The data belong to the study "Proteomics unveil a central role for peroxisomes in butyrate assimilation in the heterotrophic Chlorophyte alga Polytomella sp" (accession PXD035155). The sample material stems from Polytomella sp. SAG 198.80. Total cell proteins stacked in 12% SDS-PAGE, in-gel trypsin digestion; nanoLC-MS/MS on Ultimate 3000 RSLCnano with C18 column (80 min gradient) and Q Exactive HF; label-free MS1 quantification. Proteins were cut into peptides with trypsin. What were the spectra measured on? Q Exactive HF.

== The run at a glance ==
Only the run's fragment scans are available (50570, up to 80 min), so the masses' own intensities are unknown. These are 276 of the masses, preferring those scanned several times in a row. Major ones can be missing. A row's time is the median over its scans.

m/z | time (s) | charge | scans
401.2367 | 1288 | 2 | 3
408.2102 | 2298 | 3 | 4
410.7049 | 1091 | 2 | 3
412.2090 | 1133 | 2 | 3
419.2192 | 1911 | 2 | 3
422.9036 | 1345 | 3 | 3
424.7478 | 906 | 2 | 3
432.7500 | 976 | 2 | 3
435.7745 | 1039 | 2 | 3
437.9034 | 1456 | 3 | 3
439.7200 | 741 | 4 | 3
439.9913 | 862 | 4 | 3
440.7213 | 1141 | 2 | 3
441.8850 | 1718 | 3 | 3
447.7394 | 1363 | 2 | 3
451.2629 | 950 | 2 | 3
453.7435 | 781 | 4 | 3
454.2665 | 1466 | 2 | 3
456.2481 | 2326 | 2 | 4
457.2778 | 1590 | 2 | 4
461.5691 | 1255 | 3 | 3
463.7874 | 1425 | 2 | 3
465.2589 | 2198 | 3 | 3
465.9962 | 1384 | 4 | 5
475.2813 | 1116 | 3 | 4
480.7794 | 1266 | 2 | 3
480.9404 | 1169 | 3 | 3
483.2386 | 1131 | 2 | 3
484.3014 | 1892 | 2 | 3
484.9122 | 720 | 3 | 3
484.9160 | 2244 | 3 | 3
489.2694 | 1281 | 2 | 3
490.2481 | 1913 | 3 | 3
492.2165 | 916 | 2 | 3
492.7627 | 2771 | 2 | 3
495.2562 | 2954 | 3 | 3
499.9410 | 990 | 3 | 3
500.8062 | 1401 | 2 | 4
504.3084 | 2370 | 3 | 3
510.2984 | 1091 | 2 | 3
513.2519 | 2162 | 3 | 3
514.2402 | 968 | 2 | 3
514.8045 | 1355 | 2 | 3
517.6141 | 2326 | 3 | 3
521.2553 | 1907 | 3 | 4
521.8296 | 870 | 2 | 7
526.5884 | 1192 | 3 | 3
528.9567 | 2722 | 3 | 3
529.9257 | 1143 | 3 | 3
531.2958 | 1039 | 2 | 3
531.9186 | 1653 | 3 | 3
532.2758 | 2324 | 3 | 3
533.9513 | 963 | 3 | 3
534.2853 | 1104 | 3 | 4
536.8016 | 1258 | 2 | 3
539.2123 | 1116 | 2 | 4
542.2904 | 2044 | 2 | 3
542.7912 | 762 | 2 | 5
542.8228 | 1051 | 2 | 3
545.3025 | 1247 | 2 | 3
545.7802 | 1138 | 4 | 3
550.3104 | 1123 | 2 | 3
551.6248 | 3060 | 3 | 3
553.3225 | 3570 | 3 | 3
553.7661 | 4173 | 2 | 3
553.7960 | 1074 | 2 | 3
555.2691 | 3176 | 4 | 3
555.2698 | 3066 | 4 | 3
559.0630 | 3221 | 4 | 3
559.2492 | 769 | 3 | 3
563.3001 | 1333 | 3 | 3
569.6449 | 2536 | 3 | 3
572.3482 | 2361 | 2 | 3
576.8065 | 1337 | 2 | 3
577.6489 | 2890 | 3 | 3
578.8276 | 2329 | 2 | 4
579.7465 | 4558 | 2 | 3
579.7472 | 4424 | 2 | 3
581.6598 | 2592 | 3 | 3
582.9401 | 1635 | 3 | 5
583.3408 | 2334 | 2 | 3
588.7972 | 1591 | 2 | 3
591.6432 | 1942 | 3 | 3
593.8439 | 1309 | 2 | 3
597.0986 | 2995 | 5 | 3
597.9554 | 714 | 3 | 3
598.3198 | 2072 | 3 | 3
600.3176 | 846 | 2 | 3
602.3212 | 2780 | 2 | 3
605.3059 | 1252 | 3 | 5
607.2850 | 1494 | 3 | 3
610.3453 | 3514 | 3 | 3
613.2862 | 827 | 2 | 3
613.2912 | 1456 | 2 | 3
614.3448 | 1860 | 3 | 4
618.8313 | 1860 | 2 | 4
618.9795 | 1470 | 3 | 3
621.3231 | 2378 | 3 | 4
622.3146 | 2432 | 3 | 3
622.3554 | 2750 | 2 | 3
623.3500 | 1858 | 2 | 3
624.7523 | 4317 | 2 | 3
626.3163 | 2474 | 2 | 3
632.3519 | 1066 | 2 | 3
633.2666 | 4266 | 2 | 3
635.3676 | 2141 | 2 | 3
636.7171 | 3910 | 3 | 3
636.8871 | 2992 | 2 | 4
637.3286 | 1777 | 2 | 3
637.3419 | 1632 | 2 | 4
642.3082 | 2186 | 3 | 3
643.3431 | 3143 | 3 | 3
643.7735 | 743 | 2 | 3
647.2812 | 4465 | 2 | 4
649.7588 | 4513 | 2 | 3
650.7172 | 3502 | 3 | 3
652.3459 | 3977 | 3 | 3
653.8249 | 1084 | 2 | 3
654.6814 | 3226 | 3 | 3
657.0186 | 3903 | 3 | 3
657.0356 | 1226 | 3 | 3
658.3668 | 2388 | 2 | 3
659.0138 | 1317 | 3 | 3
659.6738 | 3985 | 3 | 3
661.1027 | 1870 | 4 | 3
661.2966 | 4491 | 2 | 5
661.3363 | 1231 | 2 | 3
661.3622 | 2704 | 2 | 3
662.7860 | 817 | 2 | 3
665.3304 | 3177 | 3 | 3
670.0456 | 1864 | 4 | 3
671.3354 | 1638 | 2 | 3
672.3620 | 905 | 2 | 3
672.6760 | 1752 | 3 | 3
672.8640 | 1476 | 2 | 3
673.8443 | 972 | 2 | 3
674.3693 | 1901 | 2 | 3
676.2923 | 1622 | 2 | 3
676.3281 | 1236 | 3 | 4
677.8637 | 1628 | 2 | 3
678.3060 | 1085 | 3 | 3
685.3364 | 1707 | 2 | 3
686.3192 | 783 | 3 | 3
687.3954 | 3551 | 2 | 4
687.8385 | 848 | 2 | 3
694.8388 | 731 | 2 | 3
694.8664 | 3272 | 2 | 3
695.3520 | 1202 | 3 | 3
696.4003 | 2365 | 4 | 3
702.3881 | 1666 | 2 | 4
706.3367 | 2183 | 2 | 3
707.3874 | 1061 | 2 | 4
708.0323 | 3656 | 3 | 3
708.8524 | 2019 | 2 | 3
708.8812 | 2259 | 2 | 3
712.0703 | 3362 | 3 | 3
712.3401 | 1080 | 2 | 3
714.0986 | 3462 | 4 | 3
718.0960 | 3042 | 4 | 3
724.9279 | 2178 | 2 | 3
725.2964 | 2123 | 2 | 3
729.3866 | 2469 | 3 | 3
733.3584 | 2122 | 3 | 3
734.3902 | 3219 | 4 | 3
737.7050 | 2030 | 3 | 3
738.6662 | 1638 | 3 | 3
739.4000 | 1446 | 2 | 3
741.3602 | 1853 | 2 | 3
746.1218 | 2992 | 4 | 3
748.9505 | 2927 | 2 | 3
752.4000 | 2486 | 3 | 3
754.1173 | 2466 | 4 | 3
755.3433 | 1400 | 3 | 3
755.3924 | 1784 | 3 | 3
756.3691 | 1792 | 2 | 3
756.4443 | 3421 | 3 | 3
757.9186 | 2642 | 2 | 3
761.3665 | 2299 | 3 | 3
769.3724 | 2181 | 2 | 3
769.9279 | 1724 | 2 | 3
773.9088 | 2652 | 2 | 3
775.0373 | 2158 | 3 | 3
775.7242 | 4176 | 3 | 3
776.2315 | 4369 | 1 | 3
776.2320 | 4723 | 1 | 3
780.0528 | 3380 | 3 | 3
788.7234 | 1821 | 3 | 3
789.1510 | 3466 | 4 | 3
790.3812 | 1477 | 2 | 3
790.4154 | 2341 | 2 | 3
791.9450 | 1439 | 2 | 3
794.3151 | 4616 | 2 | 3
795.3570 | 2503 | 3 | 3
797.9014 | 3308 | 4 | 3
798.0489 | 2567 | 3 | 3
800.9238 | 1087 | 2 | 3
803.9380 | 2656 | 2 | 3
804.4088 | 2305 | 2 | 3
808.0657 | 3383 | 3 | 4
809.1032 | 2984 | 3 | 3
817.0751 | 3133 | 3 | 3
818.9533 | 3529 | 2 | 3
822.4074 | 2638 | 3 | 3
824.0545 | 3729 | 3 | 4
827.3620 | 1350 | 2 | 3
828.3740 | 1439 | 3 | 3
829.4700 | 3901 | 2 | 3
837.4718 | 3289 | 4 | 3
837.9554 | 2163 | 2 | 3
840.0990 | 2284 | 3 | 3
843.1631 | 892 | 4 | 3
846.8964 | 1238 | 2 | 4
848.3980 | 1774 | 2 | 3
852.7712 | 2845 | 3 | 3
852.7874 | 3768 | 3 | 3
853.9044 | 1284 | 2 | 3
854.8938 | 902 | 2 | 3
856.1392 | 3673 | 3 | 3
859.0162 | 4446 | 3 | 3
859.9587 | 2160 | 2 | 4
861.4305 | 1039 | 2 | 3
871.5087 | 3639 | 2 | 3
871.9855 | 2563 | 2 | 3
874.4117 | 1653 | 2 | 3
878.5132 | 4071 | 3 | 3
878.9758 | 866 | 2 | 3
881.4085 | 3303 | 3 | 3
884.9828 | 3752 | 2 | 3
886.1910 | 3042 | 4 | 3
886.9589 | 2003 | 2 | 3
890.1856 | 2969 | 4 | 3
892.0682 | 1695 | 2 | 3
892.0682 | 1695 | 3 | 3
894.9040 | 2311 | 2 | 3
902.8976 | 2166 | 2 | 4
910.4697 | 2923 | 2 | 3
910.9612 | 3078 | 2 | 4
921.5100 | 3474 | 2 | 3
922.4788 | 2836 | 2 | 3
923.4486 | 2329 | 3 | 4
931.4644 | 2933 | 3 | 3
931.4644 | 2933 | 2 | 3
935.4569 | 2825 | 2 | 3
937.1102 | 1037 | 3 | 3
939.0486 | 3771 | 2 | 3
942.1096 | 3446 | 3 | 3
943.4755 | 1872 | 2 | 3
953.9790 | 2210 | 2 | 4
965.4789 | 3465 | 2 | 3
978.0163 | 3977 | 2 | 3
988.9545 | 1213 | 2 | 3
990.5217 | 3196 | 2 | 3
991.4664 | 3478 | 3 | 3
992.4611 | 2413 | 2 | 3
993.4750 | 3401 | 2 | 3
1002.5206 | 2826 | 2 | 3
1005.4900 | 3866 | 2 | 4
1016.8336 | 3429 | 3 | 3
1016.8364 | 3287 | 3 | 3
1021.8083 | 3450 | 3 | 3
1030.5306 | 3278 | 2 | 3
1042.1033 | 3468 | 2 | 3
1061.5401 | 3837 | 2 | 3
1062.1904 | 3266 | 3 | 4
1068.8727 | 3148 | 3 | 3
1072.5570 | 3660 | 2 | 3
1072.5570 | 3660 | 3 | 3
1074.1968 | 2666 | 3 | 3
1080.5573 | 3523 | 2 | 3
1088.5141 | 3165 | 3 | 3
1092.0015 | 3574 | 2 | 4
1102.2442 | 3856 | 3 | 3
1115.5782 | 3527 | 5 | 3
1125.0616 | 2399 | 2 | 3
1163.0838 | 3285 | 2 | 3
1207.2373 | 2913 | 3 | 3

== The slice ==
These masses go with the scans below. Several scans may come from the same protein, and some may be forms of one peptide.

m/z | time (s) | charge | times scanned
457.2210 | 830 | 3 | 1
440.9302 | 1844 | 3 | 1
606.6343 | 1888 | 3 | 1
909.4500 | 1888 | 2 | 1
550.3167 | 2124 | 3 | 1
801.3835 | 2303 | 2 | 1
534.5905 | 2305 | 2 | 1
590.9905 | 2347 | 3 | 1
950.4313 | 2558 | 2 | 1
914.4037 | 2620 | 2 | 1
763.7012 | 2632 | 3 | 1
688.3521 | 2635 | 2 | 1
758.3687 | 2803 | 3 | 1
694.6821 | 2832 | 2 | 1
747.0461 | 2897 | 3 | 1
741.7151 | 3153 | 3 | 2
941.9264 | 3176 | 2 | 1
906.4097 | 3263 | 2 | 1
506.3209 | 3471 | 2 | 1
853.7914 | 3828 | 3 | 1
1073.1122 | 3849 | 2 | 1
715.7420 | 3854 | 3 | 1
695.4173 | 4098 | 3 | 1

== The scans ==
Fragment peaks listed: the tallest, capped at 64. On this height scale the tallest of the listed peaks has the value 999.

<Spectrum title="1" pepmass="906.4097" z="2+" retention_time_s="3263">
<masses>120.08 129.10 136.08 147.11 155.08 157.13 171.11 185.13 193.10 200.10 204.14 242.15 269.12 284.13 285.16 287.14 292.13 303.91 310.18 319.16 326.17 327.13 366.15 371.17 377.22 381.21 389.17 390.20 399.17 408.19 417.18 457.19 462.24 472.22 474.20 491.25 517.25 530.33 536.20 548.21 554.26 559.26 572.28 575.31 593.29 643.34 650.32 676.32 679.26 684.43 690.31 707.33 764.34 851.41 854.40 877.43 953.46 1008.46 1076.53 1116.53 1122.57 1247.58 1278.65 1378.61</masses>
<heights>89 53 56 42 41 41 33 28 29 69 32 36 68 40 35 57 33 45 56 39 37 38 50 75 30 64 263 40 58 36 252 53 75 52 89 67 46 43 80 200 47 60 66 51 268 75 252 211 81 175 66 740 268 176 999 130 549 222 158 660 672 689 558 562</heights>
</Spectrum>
Call: QASFMMYVFGGPDAYK 99%
Source protein: Group 1 truncated hemoglobin (PPAR00522_LOCUS21162, A0A7S0VKG0, Polytomella parva)
Annotation: Imm-F at 120.08, y1-H2O at 129.10, Imm-Y at 136.08, y1 at 147.11, internal GP at 155.08, b2 at 200.10, b3-H2O at 269.12, internal PDA at 284.13, b3 at 287.14, y2 at 310.18, internal GGPD at 327.13, internal SFM at 366.15, y3 at 381.21, b4-NH3 at 417.18, b5-NH3 at 548.21, y5 at 593.29, y6 at 650.32, b6-NH3 at 679.26, y7-NH3 at 690.31, y7 at 707.33, y8 at 854.40, y9 at 953.46, y10 at 1116.53, y11 at 1247.58, y12 at 1378.61

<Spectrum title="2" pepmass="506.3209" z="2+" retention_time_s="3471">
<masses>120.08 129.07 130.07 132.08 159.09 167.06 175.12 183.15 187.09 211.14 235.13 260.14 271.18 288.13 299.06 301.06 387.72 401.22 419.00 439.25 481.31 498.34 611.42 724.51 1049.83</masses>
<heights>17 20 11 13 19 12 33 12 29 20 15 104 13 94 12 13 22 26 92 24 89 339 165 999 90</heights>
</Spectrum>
Call: TWLLPLLR 99%
Source protein: Ribosomal RNA-processing protein 12-like conserved domain-containing protein (PPAR00522_LOCUS19090, A0A7S0VI80, Polytomella parva)
Annotation: Imm-W at 159.09, y1 at 175.12, internal LP-CO at 183.15, internal LP at 211.14, a2 at 260.14, y2-NH3 at 271.18, b2 at 288.13, b3 at 401.22, y4-NH3 at 481.31, y4 at 498.34, y5 at 611.42, y6 at 724.51

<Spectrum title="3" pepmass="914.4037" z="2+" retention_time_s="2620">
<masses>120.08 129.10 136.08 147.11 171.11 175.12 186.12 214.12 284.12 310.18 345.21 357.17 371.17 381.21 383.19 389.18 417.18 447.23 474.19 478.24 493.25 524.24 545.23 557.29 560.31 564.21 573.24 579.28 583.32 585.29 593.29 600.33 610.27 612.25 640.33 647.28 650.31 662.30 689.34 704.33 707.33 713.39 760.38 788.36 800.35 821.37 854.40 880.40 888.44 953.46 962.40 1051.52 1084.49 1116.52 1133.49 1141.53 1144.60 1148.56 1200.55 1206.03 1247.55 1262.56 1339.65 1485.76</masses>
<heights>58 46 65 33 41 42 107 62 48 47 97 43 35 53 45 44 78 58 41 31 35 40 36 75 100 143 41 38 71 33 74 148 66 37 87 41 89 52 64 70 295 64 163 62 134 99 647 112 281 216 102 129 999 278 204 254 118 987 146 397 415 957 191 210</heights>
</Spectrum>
Against scan 1, this peptide measures about 15.99 Da heavier. Shared peaks include that scan's y2, y3, y5, y6, y7, y8, y9 and y10.
Call: QASFM[Oxidation]MYVFGGPDAYK 99%
Source protein: Group 1 truncated hemoglobin (PPAR00522_LOCUS21162, A0A7S0VKG0, Polytomella parva)
Annotation: Imm-F at 120.08, y1-H2O at 129.10, Imm-Y at 136.08, y1 at 147.11, internal PDA at 284.12, y2 at 310.18, y3 at 381.21, b4-NH3 at 417.18, b5-NH3 at 564.21, y5 at 593.29, y6 at 650.31, y7 at 707.33, y8 at 854.40, y9 at 953.46, y10 at 1116.52, y11 at 1247.55

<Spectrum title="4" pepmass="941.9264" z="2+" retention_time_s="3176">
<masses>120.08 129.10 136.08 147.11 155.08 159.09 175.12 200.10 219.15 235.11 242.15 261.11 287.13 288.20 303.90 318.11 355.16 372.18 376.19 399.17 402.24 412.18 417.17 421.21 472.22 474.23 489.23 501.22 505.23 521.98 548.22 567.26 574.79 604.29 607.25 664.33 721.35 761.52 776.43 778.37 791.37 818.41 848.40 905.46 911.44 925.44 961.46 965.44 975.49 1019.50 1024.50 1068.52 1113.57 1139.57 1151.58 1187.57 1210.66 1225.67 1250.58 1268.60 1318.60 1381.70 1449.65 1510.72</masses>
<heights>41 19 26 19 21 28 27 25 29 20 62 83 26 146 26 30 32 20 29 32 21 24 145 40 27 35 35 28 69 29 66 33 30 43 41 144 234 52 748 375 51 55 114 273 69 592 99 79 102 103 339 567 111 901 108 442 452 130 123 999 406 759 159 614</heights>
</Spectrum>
Call: QASFMMYVFGGPEQYK 99%
Source protein: Group 1 truncated hemoglobin (PPAR00522_LOCUS21162, A0A7S0VKG0, Polytomella parva)
Annotation: Imm-F at 120.08, y1-H2O at 129.10, Imm-Y at 136.08, y1 at 147.11, b2 at 200.10, b3 at 287.13, internal PEQ at 355.16, internal GPEQ at 412.18, b4-NH3 at 417.17, y3-NH3 at 421.21, b5-NH3 at 548.22, y5 at 664.33, y6 at 721.35, y7 at 778.37, y8 at 925.44, y9 at 1024.50, y10 at 1187.57, y11 at 1318.60, y12 at 1449.65
Probable co-eluting peptide: AIGMELEAYEPYLDLR, 2+, precursor 941.97. Ions: y1 at 175.12, b3 at 242.15, y2 at 288.20, y6 at 776.43, y7 at 905.46, y9 at 1139.57, y10 at 1268.60, y11 at 1381.70

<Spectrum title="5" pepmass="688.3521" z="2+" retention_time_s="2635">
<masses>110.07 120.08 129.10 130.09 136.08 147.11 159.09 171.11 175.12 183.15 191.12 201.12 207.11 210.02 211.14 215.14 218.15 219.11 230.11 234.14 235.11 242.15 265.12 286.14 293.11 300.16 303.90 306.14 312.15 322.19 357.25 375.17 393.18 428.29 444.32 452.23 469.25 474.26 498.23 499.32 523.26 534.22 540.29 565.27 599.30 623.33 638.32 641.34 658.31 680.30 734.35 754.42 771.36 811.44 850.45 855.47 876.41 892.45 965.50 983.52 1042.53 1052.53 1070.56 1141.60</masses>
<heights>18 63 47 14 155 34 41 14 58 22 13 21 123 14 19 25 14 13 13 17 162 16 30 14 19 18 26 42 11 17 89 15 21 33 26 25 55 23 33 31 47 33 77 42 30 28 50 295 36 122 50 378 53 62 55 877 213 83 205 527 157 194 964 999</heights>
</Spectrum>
Call: YAASQTLTAFFR 99%
Source protein: Ribosomal RNA-processing protein 12-like conserved domain-containing protein (PPAR00522_LOCUS19090, A0A7S0VI80, Polytomella parva)
Annotation: Imm-F at 120.08, Imm-Y at 136.08, y1 at 175.12, internal AF-CO at 191.12, a2 at 207.11, internal TL at 215.14, internal AF at 219.11, internal QT at 230.11, b2 at 235.11, b3 at 306.14, y2 at 322.19, b4-H2O at 375.17, b4 at 393.18, y3-NH3 at 452.23, y3 at 469.25, y4-NH3 at 523.26, y4 at 540.29, y5-H2O at 623.33, y5 at 641.34, y6 at 754.42, y7 at 855.47, y8 at 983.52, y9 at 1070.56, y10 at 1141.60
Probable co-eluting peptide: SKYWDPVYEDAM[Oxidation]DLIAK, 3+, precursor 687.33. Ions: y1 at 147.11, y2 at 218.15, y4 at 444.32, b4 at 565.27, b5 at 680.30, y8 at 892.45

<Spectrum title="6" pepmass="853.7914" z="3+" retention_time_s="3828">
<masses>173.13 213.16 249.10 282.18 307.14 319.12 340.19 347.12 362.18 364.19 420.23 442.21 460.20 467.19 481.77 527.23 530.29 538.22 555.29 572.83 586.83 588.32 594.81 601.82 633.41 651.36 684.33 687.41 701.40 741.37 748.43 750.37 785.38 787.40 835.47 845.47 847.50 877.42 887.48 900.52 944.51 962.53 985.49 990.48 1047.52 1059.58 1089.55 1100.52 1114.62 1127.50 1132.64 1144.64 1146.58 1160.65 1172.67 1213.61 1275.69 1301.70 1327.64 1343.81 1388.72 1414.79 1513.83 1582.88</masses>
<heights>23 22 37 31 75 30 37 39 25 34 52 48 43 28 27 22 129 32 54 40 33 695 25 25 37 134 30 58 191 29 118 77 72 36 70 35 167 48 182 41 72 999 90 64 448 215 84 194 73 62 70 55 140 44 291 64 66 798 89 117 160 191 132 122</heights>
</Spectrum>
Call: SLYVKPFPLSVNIDSLTEFFNK selected as M+1 90%
Source protein: HTH La-type RNA-binding domain-containing protein (PPAR00522_LOCUS3553, A0A7S0YBD1, Polytomella parva)
Annotation: a2 at 173.13, b3 at 364.19, y4 at 555.29, y5 at 684.33, y6 at 785.38, b7 at 835.47, y8 at 985.49, y9 at 1100.52, b10-H2O at 1114.62, b10 at 1132.64, y10 at 1213.61, y11 at 1327.64

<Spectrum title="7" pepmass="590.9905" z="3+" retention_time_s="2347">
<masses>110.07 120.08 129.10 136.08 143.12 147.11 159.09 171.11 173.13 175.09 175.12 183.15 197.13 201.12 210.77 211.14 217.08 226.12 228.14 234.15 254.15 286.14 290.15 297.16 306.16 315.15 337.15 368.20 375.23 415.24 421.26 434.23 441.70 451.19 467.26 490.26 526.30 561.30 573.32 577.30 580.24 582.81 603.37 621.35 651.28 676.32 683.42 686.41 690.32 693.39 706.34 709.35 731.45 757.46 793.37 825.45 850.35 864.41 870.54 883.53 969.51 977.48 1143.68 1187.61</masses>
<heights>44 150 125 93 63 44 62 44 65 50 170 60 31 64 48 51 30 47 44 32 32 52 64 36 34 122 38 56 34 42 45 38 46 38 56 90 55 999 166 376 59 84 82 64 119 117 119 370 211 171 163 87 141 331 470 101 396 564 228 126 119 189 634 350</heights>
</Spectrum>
Call: AVNTVVPLLASESESVR 99%
Source protein: Ribosomal RNA-processing protein 12-like conserved domain-containing protein (PPAR00522_LOCUS19090, A0A7S0VI80, Polytomella parva)
Annotation: a2 at 143.12, b2 at 171.11, y1 at 175.12, b4-H2O at 368.20, b5-H2O at 467.26, y4 at 490.26, y5 at 577.30, y13²⁺ at 693.39, y6 at 706.34, y7 at 793.37, y8 at 864.41, y11 at 1187.61

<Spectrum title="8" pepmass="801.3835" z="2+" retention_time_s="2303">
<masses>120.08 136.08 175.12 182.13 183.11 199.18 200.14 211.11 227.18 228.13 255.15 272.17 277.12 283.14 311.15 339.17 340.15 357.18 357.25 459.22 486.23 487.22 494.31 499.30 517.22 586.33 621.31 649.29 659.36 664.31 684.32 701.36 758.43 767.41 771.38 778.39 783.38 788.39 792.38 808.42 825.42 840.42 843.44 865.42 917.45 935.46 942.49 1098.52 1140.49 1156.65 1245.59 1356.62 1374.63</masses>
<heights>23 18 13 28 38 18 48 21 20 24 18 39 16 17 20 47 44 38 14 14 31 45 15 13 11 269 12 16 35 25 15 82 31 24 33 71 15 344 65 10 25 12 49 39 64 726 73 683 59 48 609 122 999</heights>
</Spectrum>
Call: QVEFYFSDSNLPR 99%
Source protein: HTH La-type RNA-binding domain-containing protein (PPAR00522_LOCUS3553, A0A7S0YBD1, Polytomella parva)
Annotation: Imm-F at 120.08, Imm-Y at 136.08, y1 at 175.12, a2 at 200.14, b2-NH3 at 211.11, b2 at 228.13, y2-NH3 at 255.15, y2 at 272.17, internal EF at 277.12, b3-H2O at 339.17, b3-NH3 at 340.15, b3 at 357.18, b4-H2O at 486.23, b4-NH3 at 487.22, y4 at 499.30, y5 at 586.33, y6 at 701.36, y7 at 788.39, precursor-H2O²⁺ at 792.38, y8-H2O at 917.45, y8 at 935.46, y9 at 1098.52, y10 at 1245.59, y11-H2O at 1356.62, y11 at 1374.63

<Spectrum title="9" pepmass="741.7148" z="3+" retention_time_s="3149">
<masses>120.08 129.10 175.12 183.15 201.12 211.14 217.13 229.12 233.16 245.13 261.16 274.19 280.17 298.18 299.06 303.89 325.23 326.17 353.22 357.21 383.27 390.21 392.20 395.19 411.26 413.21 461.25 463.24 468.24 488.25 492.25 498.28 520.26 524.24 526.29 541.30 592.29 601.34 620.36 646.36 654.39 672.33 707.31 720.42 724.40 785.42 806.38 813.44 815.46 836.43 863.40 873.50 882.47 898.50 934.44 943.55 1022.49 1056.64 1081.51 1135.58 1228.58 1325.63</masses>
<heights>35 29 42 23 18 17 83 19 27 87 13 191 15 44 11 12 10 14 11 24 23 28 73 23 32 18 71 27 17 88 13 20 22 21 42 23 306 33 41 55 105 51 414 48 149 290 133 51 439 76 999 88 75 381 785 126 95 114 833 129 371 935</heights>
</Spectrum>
Call: IMKDPSLIPFFAGVDMASQR 99%
Source protein: Group 1 truncated hemoglobin (PPAR00522_LOCUS21162, A0A7S0VKG0, Polytomella parva)
Annotation: Imm-F at 120.08, y1 at 175.12, internal IP-CO at 183.15, internal SL at 201.12, internal IP at 211.14, a2 at 217.13, b2 at 245.13, internal PSL-H2O at 280.17, internal PSL at 298.18, y3 at 390.21, internal PFF at 392.20, internal DPSL at 413.21, y4 at 461.25, internal PFFA at 463.24, b4 at 488.25, b9²⁺ at 498.28, internal PFFAG at 520.26, y5 at 592.29, b6 at 672.33, y6 at 707.31, b7 at 785.42, y7 at 806.38, y8 at 863.40, b8 at 898.50, y9 at 934.44, y10 at 1081.51, y11 at 1228.58, y12 at 1325.63

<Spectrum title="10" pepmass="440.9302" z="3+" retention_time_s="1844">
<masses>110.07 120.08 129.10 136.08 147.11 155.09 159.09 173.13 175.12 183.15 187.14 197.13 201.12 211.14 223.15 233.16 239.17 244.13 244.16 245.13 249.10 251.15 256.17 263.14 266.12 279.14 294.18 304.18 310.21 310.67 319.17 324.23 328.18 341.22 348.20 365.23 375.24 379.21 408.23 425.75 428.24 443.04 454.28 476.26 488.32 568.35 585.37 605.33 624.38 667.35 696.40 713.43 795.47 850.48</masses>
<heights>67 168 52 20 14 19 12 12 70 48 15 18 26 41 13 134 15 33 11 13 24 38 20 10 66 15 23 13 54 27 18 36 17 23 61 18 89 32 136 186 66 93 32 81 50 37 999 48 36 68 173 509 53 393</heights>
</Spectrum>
Call: LFPLHQPLLSR 98%
Source protein: Ribosomal RNA-processing protein 12-like conserved domain-containing protein (PPAR00522_LOCUS19090, A0A7S0VI80, Polytomella parva)
Annotation: Imm-H at 110.07, Imm-F at 120.08, internal LS-CO at 173.13, y1 at 175.12, internal PL-CO at 183.15, internal LS at 201.12, internal PL at 211.14, internal LH-CO at 223.15, a2 at 233.16, y2-NH3 at 245.13, internal LH at 251.15, internal HQ at 266.12, internal PLL at 324.23, internal PLH at 348.20, y3 at 375.24, internal LHQ at 379.21, y7²⁺ at 425.75, internal PLHQ at 476.26, y4 at 488.32, y5-NH3 at 568.35, y5 at 585.37, y6-NH3 at 696.40, y6 at 713.43, y7 at 850.48

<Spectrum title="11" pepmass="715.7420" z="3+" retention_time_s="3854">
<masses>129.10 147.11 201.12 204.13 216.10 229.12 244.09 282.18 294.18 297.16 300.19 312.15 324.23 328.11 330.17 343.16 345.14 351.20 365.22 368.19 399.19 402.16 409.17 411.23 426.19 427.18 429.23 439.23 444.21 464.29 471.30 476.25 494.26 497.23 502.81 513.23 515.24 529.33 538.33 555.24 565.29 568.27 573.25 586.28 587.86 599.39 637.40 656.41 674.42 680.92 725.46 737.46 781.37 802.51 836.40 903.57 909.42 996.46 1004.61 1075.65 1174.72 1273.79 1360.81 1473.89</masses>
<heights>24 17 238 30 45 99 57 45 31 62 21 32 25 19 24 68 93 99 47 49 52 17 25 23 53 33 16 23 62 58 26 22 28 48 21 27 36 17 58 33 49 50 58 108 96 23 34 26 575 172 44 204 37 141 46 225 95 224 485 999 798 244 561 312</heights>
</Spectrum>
Call: DLTNEVLSVVATTKPIIFGK 99%
Source protein: Group 1 truncated hemoglobin (PPAR00522_LOCUS21162, A0A7S0VKG0, Polytomella parva)
Annotation: y1-H2O at 129.10, y1 at 147.11, a2 at 201.12, y2 at 204.13, internal TN at 216.10, b2 at 229.12, internal NE at 244.09, internal VLS-H2O at 282.18, internal VLS at 300.19, b3-H2O at 312.15, internal PII at 324.23, b3 at 330.17, internal NEV at 343.16, internal TNE at 345.14, y3 at 351.20, b4-H2O at 426.19, b4-NH3 at 427.18, internal EVLS at 429.23, b4 at 444.21, y4 at 464.29, internal PIIF at 471.30, y9²⁺ at 502.81, y10-H2O²⁺ at 529.33, y10²⁺ at 538.33, b5-H2O at 555.24, b5 at 573.25, y11²⁺ at 587.86, y12²⁺ at 637.40, y6 at 674.42, y13²⁺ at 680.92, y14²⁺ at 737.46, y7 at 802.51, y8 at 903.57, y9 at 1004.61, y10 at 1075.65, y11 at 1174.72, y12 at 1273.79, y13 at 1360.81, y14 at 1473.89

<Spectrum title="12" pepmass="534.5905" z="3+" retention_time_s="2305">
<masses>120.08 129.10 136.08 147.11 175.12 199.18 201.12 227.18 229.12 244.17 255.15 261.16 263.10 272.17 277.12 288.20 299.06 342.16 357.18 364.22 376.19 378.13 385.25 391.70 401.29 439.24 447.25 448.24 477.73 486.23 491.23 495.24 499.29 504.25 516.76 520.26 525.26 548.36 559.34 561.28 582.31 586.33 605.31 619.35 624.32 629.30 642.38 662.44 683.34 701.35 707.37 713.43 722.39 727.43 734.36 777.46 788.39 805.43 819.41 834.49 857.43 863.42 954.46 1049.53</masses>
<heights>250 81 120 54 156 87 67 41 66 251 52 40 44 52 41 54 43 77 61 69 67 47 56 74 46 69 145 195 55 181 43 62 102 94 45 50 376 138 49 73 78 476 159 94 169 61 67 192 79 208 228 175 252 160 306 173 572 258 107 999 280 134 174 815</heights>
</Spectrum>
Same neutral mass as scan 8, in a different charge state and at about the same time. The peaks in common include that scan's b3, y1, y2, y4, y5, y6 and y7.
Call: QVEFYFSDSNLPR 99%
Source protein: HTH La-type RNA-binding domain-containing protein (PPAR00522_LOCUS3553, A0A7S0YBD1, Polytomella parva)
Annotation: Imm-F at 120.08, Imm-Y at 136.08, y1 at 175.12, y2-NH3 at 255.15, y2 at 272.17, b3 at 357.18, internal VEF at 376.19, y3 at 385.25, b4-H2O at 486.23, y4 at 499.29, b4 at 504.25, y5 at 586.33, y6-H2O at 683.34, y6 at 701.35, y7 at 788.39

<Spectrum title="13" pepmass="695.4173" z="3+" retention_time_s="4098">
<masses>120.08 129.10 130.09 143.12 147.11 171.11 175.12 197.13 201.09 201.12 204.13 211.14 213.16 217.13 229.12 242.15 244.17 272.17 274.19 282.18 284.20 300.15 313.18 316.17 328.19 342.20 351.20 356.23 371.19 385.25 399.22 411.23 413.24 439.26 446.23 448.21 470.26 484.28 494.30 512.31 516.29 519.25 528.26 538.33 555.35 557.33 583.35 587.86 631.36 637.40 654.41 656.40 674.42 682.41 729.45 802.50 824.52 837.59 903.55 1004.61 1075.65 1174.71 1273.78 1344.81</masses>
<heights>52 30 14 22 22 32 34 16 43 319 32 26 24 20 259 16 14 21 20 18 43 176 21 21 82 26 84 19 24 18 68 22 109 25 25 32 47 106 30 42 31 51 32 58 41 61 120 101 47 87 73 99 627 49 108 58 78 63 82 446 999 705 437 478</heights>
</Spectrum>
Call: DLVAEVIAVVATTKPLIFGK 99%
Source protein: Group 1 truncated hemoglobin (PPAR00522_LOCUS21162, A0A7S0VKG0, Polytomella parva)
Annotation: Imm-F at 120.08, y1-H2O at 129.10, y1-NH3 at 130.09, internal VA-CO at 143.12, y1 at 147.11, internal VA at 171.11, a2 at 201.12, y2 at 204.13, internal PL at 211.14, internal LV at 213.16, b2 at 229.12, internal LVA at 284.20, internal VAE at 300.15, b3 at 328.19, internal EVI at 342.20, y3 at 351.20, b4 at 399.22, internal LVAE at 413.24, y9-NH3²⁺ at 494.30, b5 at 528.26, y10²⁺ at 538.33, y11²⁺ at 587.86, y12²⁺ at 637.40, y6 at 674.42, y14²⁺ at 729.45, y9 at 1004.61, y10 at 1075.65, y11 at 1174.71, y12 at 1273.78, y13 at 1344.81

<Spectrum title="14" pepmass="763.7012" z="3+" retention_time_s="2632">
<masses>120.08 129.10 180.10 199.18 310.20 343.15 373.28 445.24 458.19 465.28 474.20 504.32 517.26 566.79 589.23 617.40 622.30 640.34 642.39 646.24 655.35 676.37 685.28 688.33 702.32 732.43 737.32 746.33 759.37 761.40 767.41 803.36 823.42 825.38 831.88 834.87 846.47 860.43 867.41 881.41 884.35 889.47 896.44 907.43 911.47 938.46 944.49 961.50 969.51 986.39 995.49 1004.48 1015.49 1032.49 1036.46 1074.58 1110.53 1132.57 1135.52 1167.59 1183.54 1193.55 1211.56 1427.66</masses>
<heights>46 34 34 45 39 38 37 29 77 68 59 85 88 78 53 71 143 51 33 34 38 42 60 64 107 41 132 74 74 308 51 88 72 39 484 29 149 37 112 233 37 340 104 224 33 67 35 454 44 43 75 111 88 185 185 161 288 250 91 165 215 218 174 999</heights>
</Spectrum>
Call: IM[Oxidation]ADSSLKPFFEGIDMSTQR 90%
Source protein: Group 1 truncated hemoglobin (PPAR00522_LOCUS21162, A0A7S0VKG0, Polytomella parva)
Annotation: Imm-F at 120.08, y5 at 622.30, y6 at 737.32, b15-H2O²⁺ at 825.38, y8 at 907.43, y9 at 1036.46, y10 at 1183.54, y12 at 1427.66

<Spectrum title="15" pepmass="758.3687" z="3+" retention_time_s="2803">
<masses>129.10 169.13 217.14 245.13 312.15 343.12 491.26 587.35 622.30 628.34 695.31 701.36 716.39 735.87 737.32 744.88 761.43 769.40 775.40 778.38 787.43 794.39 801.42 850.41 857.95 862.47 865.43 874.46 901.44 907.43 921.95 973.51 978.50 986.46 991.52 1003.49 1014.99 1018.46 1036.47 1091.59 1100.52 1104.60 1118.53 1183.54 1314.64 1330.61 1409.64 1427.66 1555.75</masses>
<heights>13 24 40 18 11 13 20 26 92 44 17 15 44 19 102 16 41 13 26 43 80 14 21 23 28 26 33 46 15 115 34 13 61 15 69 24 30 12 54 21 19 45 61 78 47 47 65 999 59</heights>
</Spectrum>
Compared with scan 14, this peptide measures about 16.00 Da lighter. The peaks in common include scan 14's y5, y6, y8, y9, y10 and y12.
Call: IMADSSLKPFFEGIDMSTQR 99%
Source protein: Group 1 truncated hemoglobin (PPAR00522_LOCUS21162, A0A7S0VKG0, Polytomella parva)
Annotation: a2 at 217.14, b2 at 245.13, y4 at 491.26, y5 at 622.30, y6 at 737.32, y13²⁺ at 778.38, y7 at 850.41, y8 at 907.43, y16²⁺ at 921.95, y18²⁺ at 1014.99, y9-H2O at 1018.46, y9 at 1036.47, y10 at 1183.54, y11 at 1330.61, y12-H2O at 1409.64, y12 at 1427.66, y13 at 1555.75

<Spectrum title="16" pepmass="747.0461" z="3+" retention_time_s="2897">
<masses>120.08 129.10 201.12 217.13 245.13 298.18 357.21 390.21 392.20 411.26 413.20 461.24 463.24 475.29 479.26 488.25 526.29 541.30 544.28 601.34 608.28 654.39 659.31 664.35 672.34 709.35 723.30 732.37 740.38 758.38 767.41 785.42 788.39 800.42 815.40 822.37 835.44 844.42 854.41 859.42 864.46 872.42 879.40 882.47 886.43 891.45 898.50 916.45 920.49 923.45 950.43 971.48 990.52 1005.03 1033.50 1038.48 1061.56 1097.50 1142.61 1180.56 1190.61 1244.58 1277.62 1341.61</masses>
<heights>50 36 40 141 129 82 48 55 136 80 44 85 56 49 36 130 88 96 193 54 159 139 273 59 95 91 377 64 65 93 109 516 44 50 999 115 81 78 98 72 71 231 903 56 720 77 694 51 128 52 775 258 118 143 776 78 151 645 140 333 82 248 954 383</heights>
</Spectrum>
Against scan 9, this peptide measures about 15.99 Da heavier. Shared peaks include scan 9's b2, b4, b6, b7, b8, y3 and y4. Moved by the same mass: that scan's y5 to 608.28, y6 to 723.30, y7 to 822.37, y8 to 879.40, y9 to 950.43.
Call: IMKDPSLIPFFAGVDM[Oxidation]ASQR 99%
Source protein: Group 1 truncated hemoglobin (PPAR00522_LOCUS21162, A0A7S0VKG0, Polytomella parva)
Annotation: Imm-F at 120.08, internal SL at 201.12, a2 at 217.13, b2 at 245.13, internal PSL at 298.18, y3 at 390.21, internal PFF at 392.20, internal PSLI at 411.26, internal DPSL at 413.20, y4 at 461.24, b4 at 488.25, y5-CH4SO at 544.28, y5 at 608.28, y6-CH4SO at 659.31, b6 at 672.34, y19³⁺ at 709.35, y6 at 723.30, y7-CH4SO at 758.38, b7-H2O at 767.41, b7 at 785.42, y8-CH4SO at 815.40, y7 at 822.37, y8 at 879.40, y9-CH4SO at 886.43, b8 at 898.50, b17-H2O²⁺ at 916.45, y9 at 950.43, y10-CH4SO at 1033.50, y10 at 1097.50, b10 at 1142.61, y11-CH4SO at 1180.56, y11 at 1244.58, y12-CH4SO at 1277.62, y12 at 1341.61

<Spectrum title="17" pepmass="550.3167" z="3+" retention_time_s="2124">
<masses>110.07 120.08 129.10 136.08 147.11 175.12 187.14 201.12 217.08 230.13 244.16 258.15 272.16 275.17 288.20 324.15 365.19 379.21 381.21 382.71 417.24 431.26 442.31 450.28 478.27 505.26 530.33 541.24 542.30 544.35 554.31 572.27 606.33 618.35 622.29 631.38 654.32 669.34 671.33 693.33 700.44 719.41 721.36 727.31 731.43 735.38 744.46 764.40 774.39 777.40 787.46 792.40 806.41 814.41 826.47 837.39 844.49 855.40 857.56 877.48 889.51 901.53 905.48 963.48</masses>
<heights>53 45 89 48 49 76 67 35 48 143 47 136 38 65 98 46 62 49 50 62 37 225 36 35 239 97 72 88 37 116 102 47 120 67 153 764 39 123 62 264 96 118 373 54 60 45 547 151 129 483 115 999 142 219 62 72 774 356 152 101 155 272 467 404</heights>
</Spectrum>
Call: VAGHLQDALLSLGVQK 99%
Source protein: Group 1 truncated hemoglobin (PPAR00522_LOCUS21162, A0A7S0VKG0, Polytomella parva)
Annotation: Imm-H at 110.07, y1-H2O at 129.10, y1 at 147.11, internal LS at 201.12, y2-NH3 at 258.15, y2 at 275.17, b4 at 365.19, internal HLQ at 379.21, y4 at 431.26, a5 at 450.28, b5 at 478.27, y5 at 544.35, b6 at 606.33, y6 at 631.38, b7 at 721.36, y7 at 744.46, a8 at 764.40, b8-H2O at 774.39, b8 at 792.40, a9 at 877.48, b9 at 905.48

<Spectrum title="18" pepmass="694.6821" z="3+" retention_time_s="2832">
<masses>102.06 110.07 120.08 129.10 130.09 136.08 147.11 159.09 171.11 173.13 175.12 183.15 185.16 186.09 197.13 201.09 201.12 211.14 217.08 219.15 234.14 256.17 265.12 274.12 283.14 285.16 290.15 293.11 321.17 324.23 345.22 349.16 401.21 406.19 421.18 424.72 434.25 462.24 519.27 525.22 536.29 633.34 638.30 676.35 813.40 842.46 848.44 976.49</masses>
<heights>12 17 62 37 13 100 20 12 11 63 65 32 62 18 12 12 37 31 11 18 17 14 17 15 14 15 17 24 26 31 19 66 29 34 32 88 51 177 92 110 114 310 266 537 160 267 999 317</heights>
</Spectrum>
Call: VLAATDLEYEGAPLLC[Carbamidomethyl]MSK selected as M+1 90%
Source protein: HTH La-type RNA-binding domain-containing protein (PPAR00522_LOCUS3553, A0A7S0YBD1, Polytomella parva)
Annotation: Imm-E at 102.06, y1-H2O at 129.10, y1-NH3 at 130.09, Imm-Y at 136.08, y1 at 147.11, internal PL-CO at 183.15, a2 at 185.16, internal PL at 211.14, internal TD at 217.08, y2 at 234.14, internal LAA at 256.17, internal EY-CO at 265.12, internal LC[Carbamidomethyl] at 274.12, internal EY at 293.11, internal PLL at 324.23, y7²⁺ at 424.72, y4 at 525.22, y5 at 638.30, y7 at 848.44, b9 at 976.49

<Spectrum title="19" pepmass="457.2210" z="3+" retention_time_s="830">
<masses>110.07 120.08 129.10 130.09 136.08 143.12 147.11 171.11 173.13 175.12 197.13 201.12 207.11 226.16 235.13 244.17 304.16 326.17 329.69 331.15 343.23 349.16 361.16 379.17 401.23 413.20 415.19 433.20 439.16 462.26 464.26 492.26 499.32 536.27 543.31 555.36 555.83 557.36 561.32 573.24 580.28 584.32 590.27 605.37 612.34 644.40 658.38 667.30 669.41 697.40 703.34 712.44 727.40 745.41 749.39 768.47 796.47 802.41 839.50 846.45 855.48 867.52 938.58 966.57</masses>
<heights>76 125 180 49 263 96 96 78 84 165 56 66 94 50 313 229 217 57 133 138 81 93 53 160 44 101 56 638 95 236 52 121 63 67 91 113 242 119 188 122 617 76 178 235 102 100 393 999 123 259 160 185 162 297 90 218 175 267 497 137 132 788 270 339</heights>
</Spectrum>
Call: no confident match

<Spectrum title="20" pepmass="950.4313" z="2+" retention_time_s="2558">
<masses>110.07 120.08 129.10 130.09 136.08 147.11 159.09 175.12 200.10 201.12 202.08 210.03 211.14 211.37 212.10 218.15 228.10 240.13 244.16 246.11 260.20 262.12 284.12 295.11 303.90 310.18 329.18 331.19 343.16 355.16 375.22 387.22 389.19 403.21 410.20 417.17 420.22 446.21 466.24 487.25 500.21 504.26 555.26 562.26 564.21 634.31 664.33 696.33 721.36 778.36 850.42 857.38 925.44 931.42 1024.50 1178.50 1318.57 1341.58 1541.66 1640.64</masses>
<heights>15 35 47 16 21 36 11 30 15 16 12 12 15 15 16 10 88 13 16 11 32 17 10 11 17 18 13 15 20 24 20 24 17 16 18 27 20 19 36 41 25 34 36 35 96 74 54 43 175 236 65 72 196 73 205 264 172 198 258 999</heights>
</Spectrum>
Call: QASFM[Oxidation]MYVFGGPEQYK selected as M+1 95%
Source protein: Group 1 truncated hemoglobin (PPAR00522_LOCUS21162, A0A7S0VKG0, Polytomella parva)
Annotation: Imm-F at 120.08, y1-H2O at 129.10, y1-NH3 at 130.09, Imm-Y at 136.08, y1 at 147.11, b2 at 200.10, internal FGG at 262.12, internal GPE at 284.12, y2 at 310.18, internal PEQ at 355.16, b4-NH3 at 417.17, y3-H2O at 420.22, b5-NH3 at 564.21, y5 at 664.33, y6 at 721.36, y7 at 778.36, y8 at 925.44, y9 at 1024.50, b10 at 1178.50

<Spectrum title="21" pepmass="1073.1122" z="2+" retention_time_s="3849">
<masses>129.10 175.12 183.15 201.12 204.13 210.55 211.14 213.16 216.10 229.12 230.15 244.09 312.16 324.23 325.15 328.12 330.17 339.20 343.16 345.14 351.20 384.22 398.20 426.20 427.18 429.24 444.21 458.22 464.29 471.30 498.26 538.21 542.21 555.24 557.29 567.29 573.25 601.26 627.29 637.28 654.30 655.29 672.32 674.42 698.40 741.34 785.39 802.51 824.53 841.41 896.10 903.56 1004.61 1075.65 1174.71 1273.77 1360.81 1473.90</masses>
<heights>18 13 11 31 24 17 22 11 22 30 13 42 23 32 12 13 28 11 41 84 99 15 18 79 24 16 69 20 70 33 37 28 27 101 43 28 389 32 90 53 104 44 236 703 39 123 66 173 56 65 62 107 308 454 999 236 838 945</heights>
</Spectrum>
Same neutral mass as scan 11, in a different charge state and at about the same time. Recurring here: that scan's y7, y8, y9, y10, y11, y12, y13 and y14.
Call: DLTNEVLSVVATTKPIIFGK 99%
Source protein: Group 1 truncated hemoglobin (PPAR00522_LOCUS21162, A0A7S0VKG0, Polytomella parva)
Annotation: y1-H2O at 129.10, internal PI-CO at 183.15, a2 at 201.12, y2 at 204.13, internal PI at 211.14, internal VL at 213.16, internal TN at 216.10, b2 at 229.12, internal TK at 230.15, internal NE at 244.09, b3-H2O at 312.16, internal PII at 324.23, b3 at 330.17, internal NEV at 343.16, internal TNE at 345.14, y3 at 351.20, b4-H2O at 426.20, b4-NH3 at 427.18, b4 at 444.21, internal LTNE at 458.22, y4 at 464.29, b5-H2O at 555.24, b5 at 573.25, b6-H2O at 654.30, b6-NH3 at 655.29, b6 at 672.32, y6 at 674.42, b7 at 785.39, y7 at 802.51, y8 at 903.56, y9 at 1004.61, y10 at 1075.65, y11 at 1174.71, y12 at 1273.77, y13 at 1360.81, y14 at 1473.90

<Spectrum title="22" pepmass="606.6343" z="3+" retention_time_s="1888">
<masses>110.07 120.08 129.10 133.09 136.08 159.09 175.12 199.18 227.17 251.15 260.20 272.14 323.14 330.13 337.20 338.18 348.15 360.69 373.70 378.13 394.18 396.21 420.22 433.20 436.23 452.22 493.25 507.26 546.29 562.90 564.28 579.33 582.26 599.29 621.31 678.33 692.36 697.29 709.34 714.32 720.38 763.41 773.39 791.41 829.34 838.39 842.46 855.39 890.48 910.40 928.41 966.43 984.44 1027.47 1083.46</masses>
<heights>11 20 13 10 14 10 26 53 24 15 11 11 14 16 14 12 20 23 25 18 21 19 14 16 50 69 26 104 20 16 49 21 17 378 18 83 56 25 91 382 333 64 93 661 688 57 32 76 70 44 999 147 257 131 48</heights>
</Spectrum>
Call: LGGHAAVNAVVDDFYNR 99%
Source protein: Group 1 truncated hemoglobin (PPAR00522_LOCUS21162, A0A7S0VKG0, Polytomella parva)
Annotation: Imm-H at 110.07, Imm-F at 120.08, Imm-Y at 136.08, y1 at 175.12, y2-NH3 at 272.14, internal GGHA at 323.14, internal VDD at 330.13, b8²⁺ at 360.69, internal DDF at 378.13, b9²⁺ at 396.21, b5 at 436.23, y3 at 452.22, b6 at 507.26, y4-NH3 at 582.26, y4 at 599.29, y5-NH3 at 697.29, y5 at 714.32, b8 at 720.38, b9 at 791.41, y6 at 829.34, b10 at 890.48, y7-H2O at 910.40, y7 at 928.41, y8 at 1027.47

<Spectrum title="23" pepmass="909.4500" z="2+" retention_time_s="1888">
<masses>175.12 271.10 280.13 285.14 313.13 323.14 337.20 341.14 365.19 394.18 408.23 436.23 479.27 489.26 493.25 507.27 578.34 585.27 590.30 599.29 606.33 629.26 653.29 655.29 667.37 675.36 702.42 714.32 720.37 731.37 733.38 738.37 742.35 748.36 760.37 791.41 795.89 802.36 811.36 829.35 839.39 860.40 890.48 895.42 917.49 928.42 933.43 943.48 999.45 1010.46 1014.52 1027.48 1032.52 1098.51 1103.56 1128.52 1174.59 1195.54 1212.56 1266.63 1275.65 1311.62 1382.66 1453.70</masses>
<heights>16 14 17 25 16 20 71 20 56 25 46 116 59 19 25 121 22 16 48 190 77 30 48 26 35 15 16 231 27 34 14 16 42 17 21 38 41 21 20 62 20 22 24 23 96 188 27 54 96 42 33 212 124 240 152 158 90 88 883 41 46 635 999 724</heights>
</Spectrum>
The same neutral mass as scan 22, in a different charge state and at about the same time. Recurring here: scan 22's b9, b10, y1, y4, y5, y6, y7 and y8.
Call: LGGHAAVNAVVDDFYNR 99%
Source protein: Group 1 truncated hemoglobin (PPAR00522_LOCUS21162, A0A7S0VKG0, Polytomella parva)
Annotation: y1 at 175.12, internal GGHA at 323.14, a4 at 337.20, b4 at 365.19, a5 at 408.23, b5 at 436.23, a6 at 479.27, b6-H2O at 489.26, b6 at 507.27, a7 at 578.34, y4 at 599.29, b7 at 606.33, y5 at 714.32, b8 at 720.37, b9 at 791.41, y14²⁺ at 795.89, y6 at 829.35, b10 at 890.48, y7 at 928.42, y8-NH3 at 1010.46, y8 at 1027.48, y9 at 1098.51, y10-NH3 at 1195.54, y10 at 1212.56, y11 at 1311.62, y12 at 1382.66, y13 at 1453.70

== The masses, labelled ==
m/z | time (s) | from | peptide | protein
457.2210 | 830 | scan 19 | unassigned | -
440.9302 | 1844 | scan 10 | LFPLHQPLLSR | Ribosomal RNA-processing protein 12-like conserved domain-containing protein (A0A7S0VI80)
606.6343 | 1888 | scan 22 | LGGHAAVNAVVDDFYNR | Group 1 truncated hemoglobin (A0A7S0VKG0)
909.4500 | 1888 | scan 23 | LGGHAAVNAVVDDFYNR | Group 1 truncated hemoglobin (A0A7S0VKG0)
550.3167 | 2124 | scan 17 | VAGHLQDALLSLGVQK | Group 1 truncated hemoglobin (A0A7S0VKG0)
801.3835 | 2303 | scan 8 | QVEFYFSDSNLPR | HTH La-type RNA-binding domain-containing protein (A0A7S0YBD1)
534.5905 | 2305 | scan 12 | QVEFYFSDSNLPR | HTH La-type RNA-binding domain-containing protein (A0A7S0YBD1)
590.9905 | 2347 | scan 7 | AVNTVVPLLASESESVR | Ribosomal RNA-processing protein 12-like conserved domain-containing protein (A0A7S0VI80)
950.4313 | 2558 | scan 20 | QASFM[Oxidation]MYVFGGPEQYK selected as M+1 | Group 1 truncated hemoglobin (A0A7S0VKG0)
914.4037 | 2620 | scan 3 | QASFM[Oxidation]MYVFGGPDAYK | Group 1 truncated hemoglobin (A0A7S0VKG0)
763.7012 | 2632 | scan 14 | IM[Oxidation]ADSSLKPFFEGIDMSTQR | Group 1 truncated hemoglobin (A0A7S0VKG0)
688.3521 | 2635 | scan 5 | YAASQTLTAFFR | Ribosomal RNA-processing protein 12-like conserved domain-containing protein (A0A7S0VI80)
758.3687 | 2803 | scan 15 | IMADSSLKPFFEGIDMSTQR | Group 1 truncated hemoglobin (A0A7S0VKG0)
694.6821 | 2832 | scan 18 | VLAATDLEYEGAPLLC[Carbamidomethyl]MSK selected as M+1 | HTH La-type RNA-binding domain-containing protein (A0A7S0YBD1)
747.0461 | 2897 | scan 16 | IMKDPSLIPFFAGVDM[Oxidation]ASQR | Group 1 truncated hemoglobin (A0A7S0VKG0)
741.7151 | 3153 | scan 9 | IMKDPSLIPFFAGVDMASQR | Group 1 truncated hemoglobin (A0A7S0VKG0)
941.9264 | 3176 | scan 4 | QASFMMYVFGGPEQYK | Group 1 truncated hemoglobin (A0A7S0VKG0)
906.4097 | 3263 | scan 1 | QASFMMYVFGGPDAYK | Group 1 truncated hemoglobin (A0A7S0VKG0)
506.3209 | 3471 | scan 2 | TWLLPLLR | Ribosomal RNA-processing protein 12-like conserved domain-containing protein (A0A7S0VI80)
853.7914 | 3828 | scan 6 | SLYVKPFPLSVNIDSLTEFFNK selected as M+1 | HTH La-type RNA-binding domain-containing protein (A0A7S0YBD1)
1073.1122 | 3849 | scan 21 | DLTNEVLSVVATTKPIIFGK | Group 1 truncated hemoglobin (A0A7S0VKG0)
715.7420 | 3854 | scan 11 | DLTNEVLSVVATTKPIIFGK | Group 1 truncated hemoglobin (A0A7S0VKG0)
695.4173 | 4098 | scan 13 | DLVAEVIAVVATTKPLIFGK | Group 1 truncated hemoglobin (A0A7S0VKG0)

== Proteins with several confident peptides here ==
- Scans 1, 3, 4, 9, 11, 13, 14, 15, 16, 17, 20, 21, 22 and 23: 8 peptides of Group 1 truncated hemoglobin (PPAR00522_LOCUS21162, A0A7S0VKG0, Polytomella parva). These scans cover residues 32-68, 71-86, 127-146, 174-193, 196-211 and 236-271 of its 286 residues.
- Scans 2, 5, 7 and 10: 4 peptides of Ribosomal RNA-processing protein 12-like conserved domain-containing protein (PPAR00522_LOCUS19090, A0A7S0VI80, Polytomella parva). These scans cover residues 134-144, 219-247 and 418-425 of its 541 residues.
- Scans 6, 8, 12 and 18: 3 peptides of HTH La-type RNA-binding domain-containing protein (PPAR00522_LOCUS3553, A0A7S0YBD1, Polytomella parva). These scans cover residues 15-27, 115-136 and 171-189 of its 274 residues.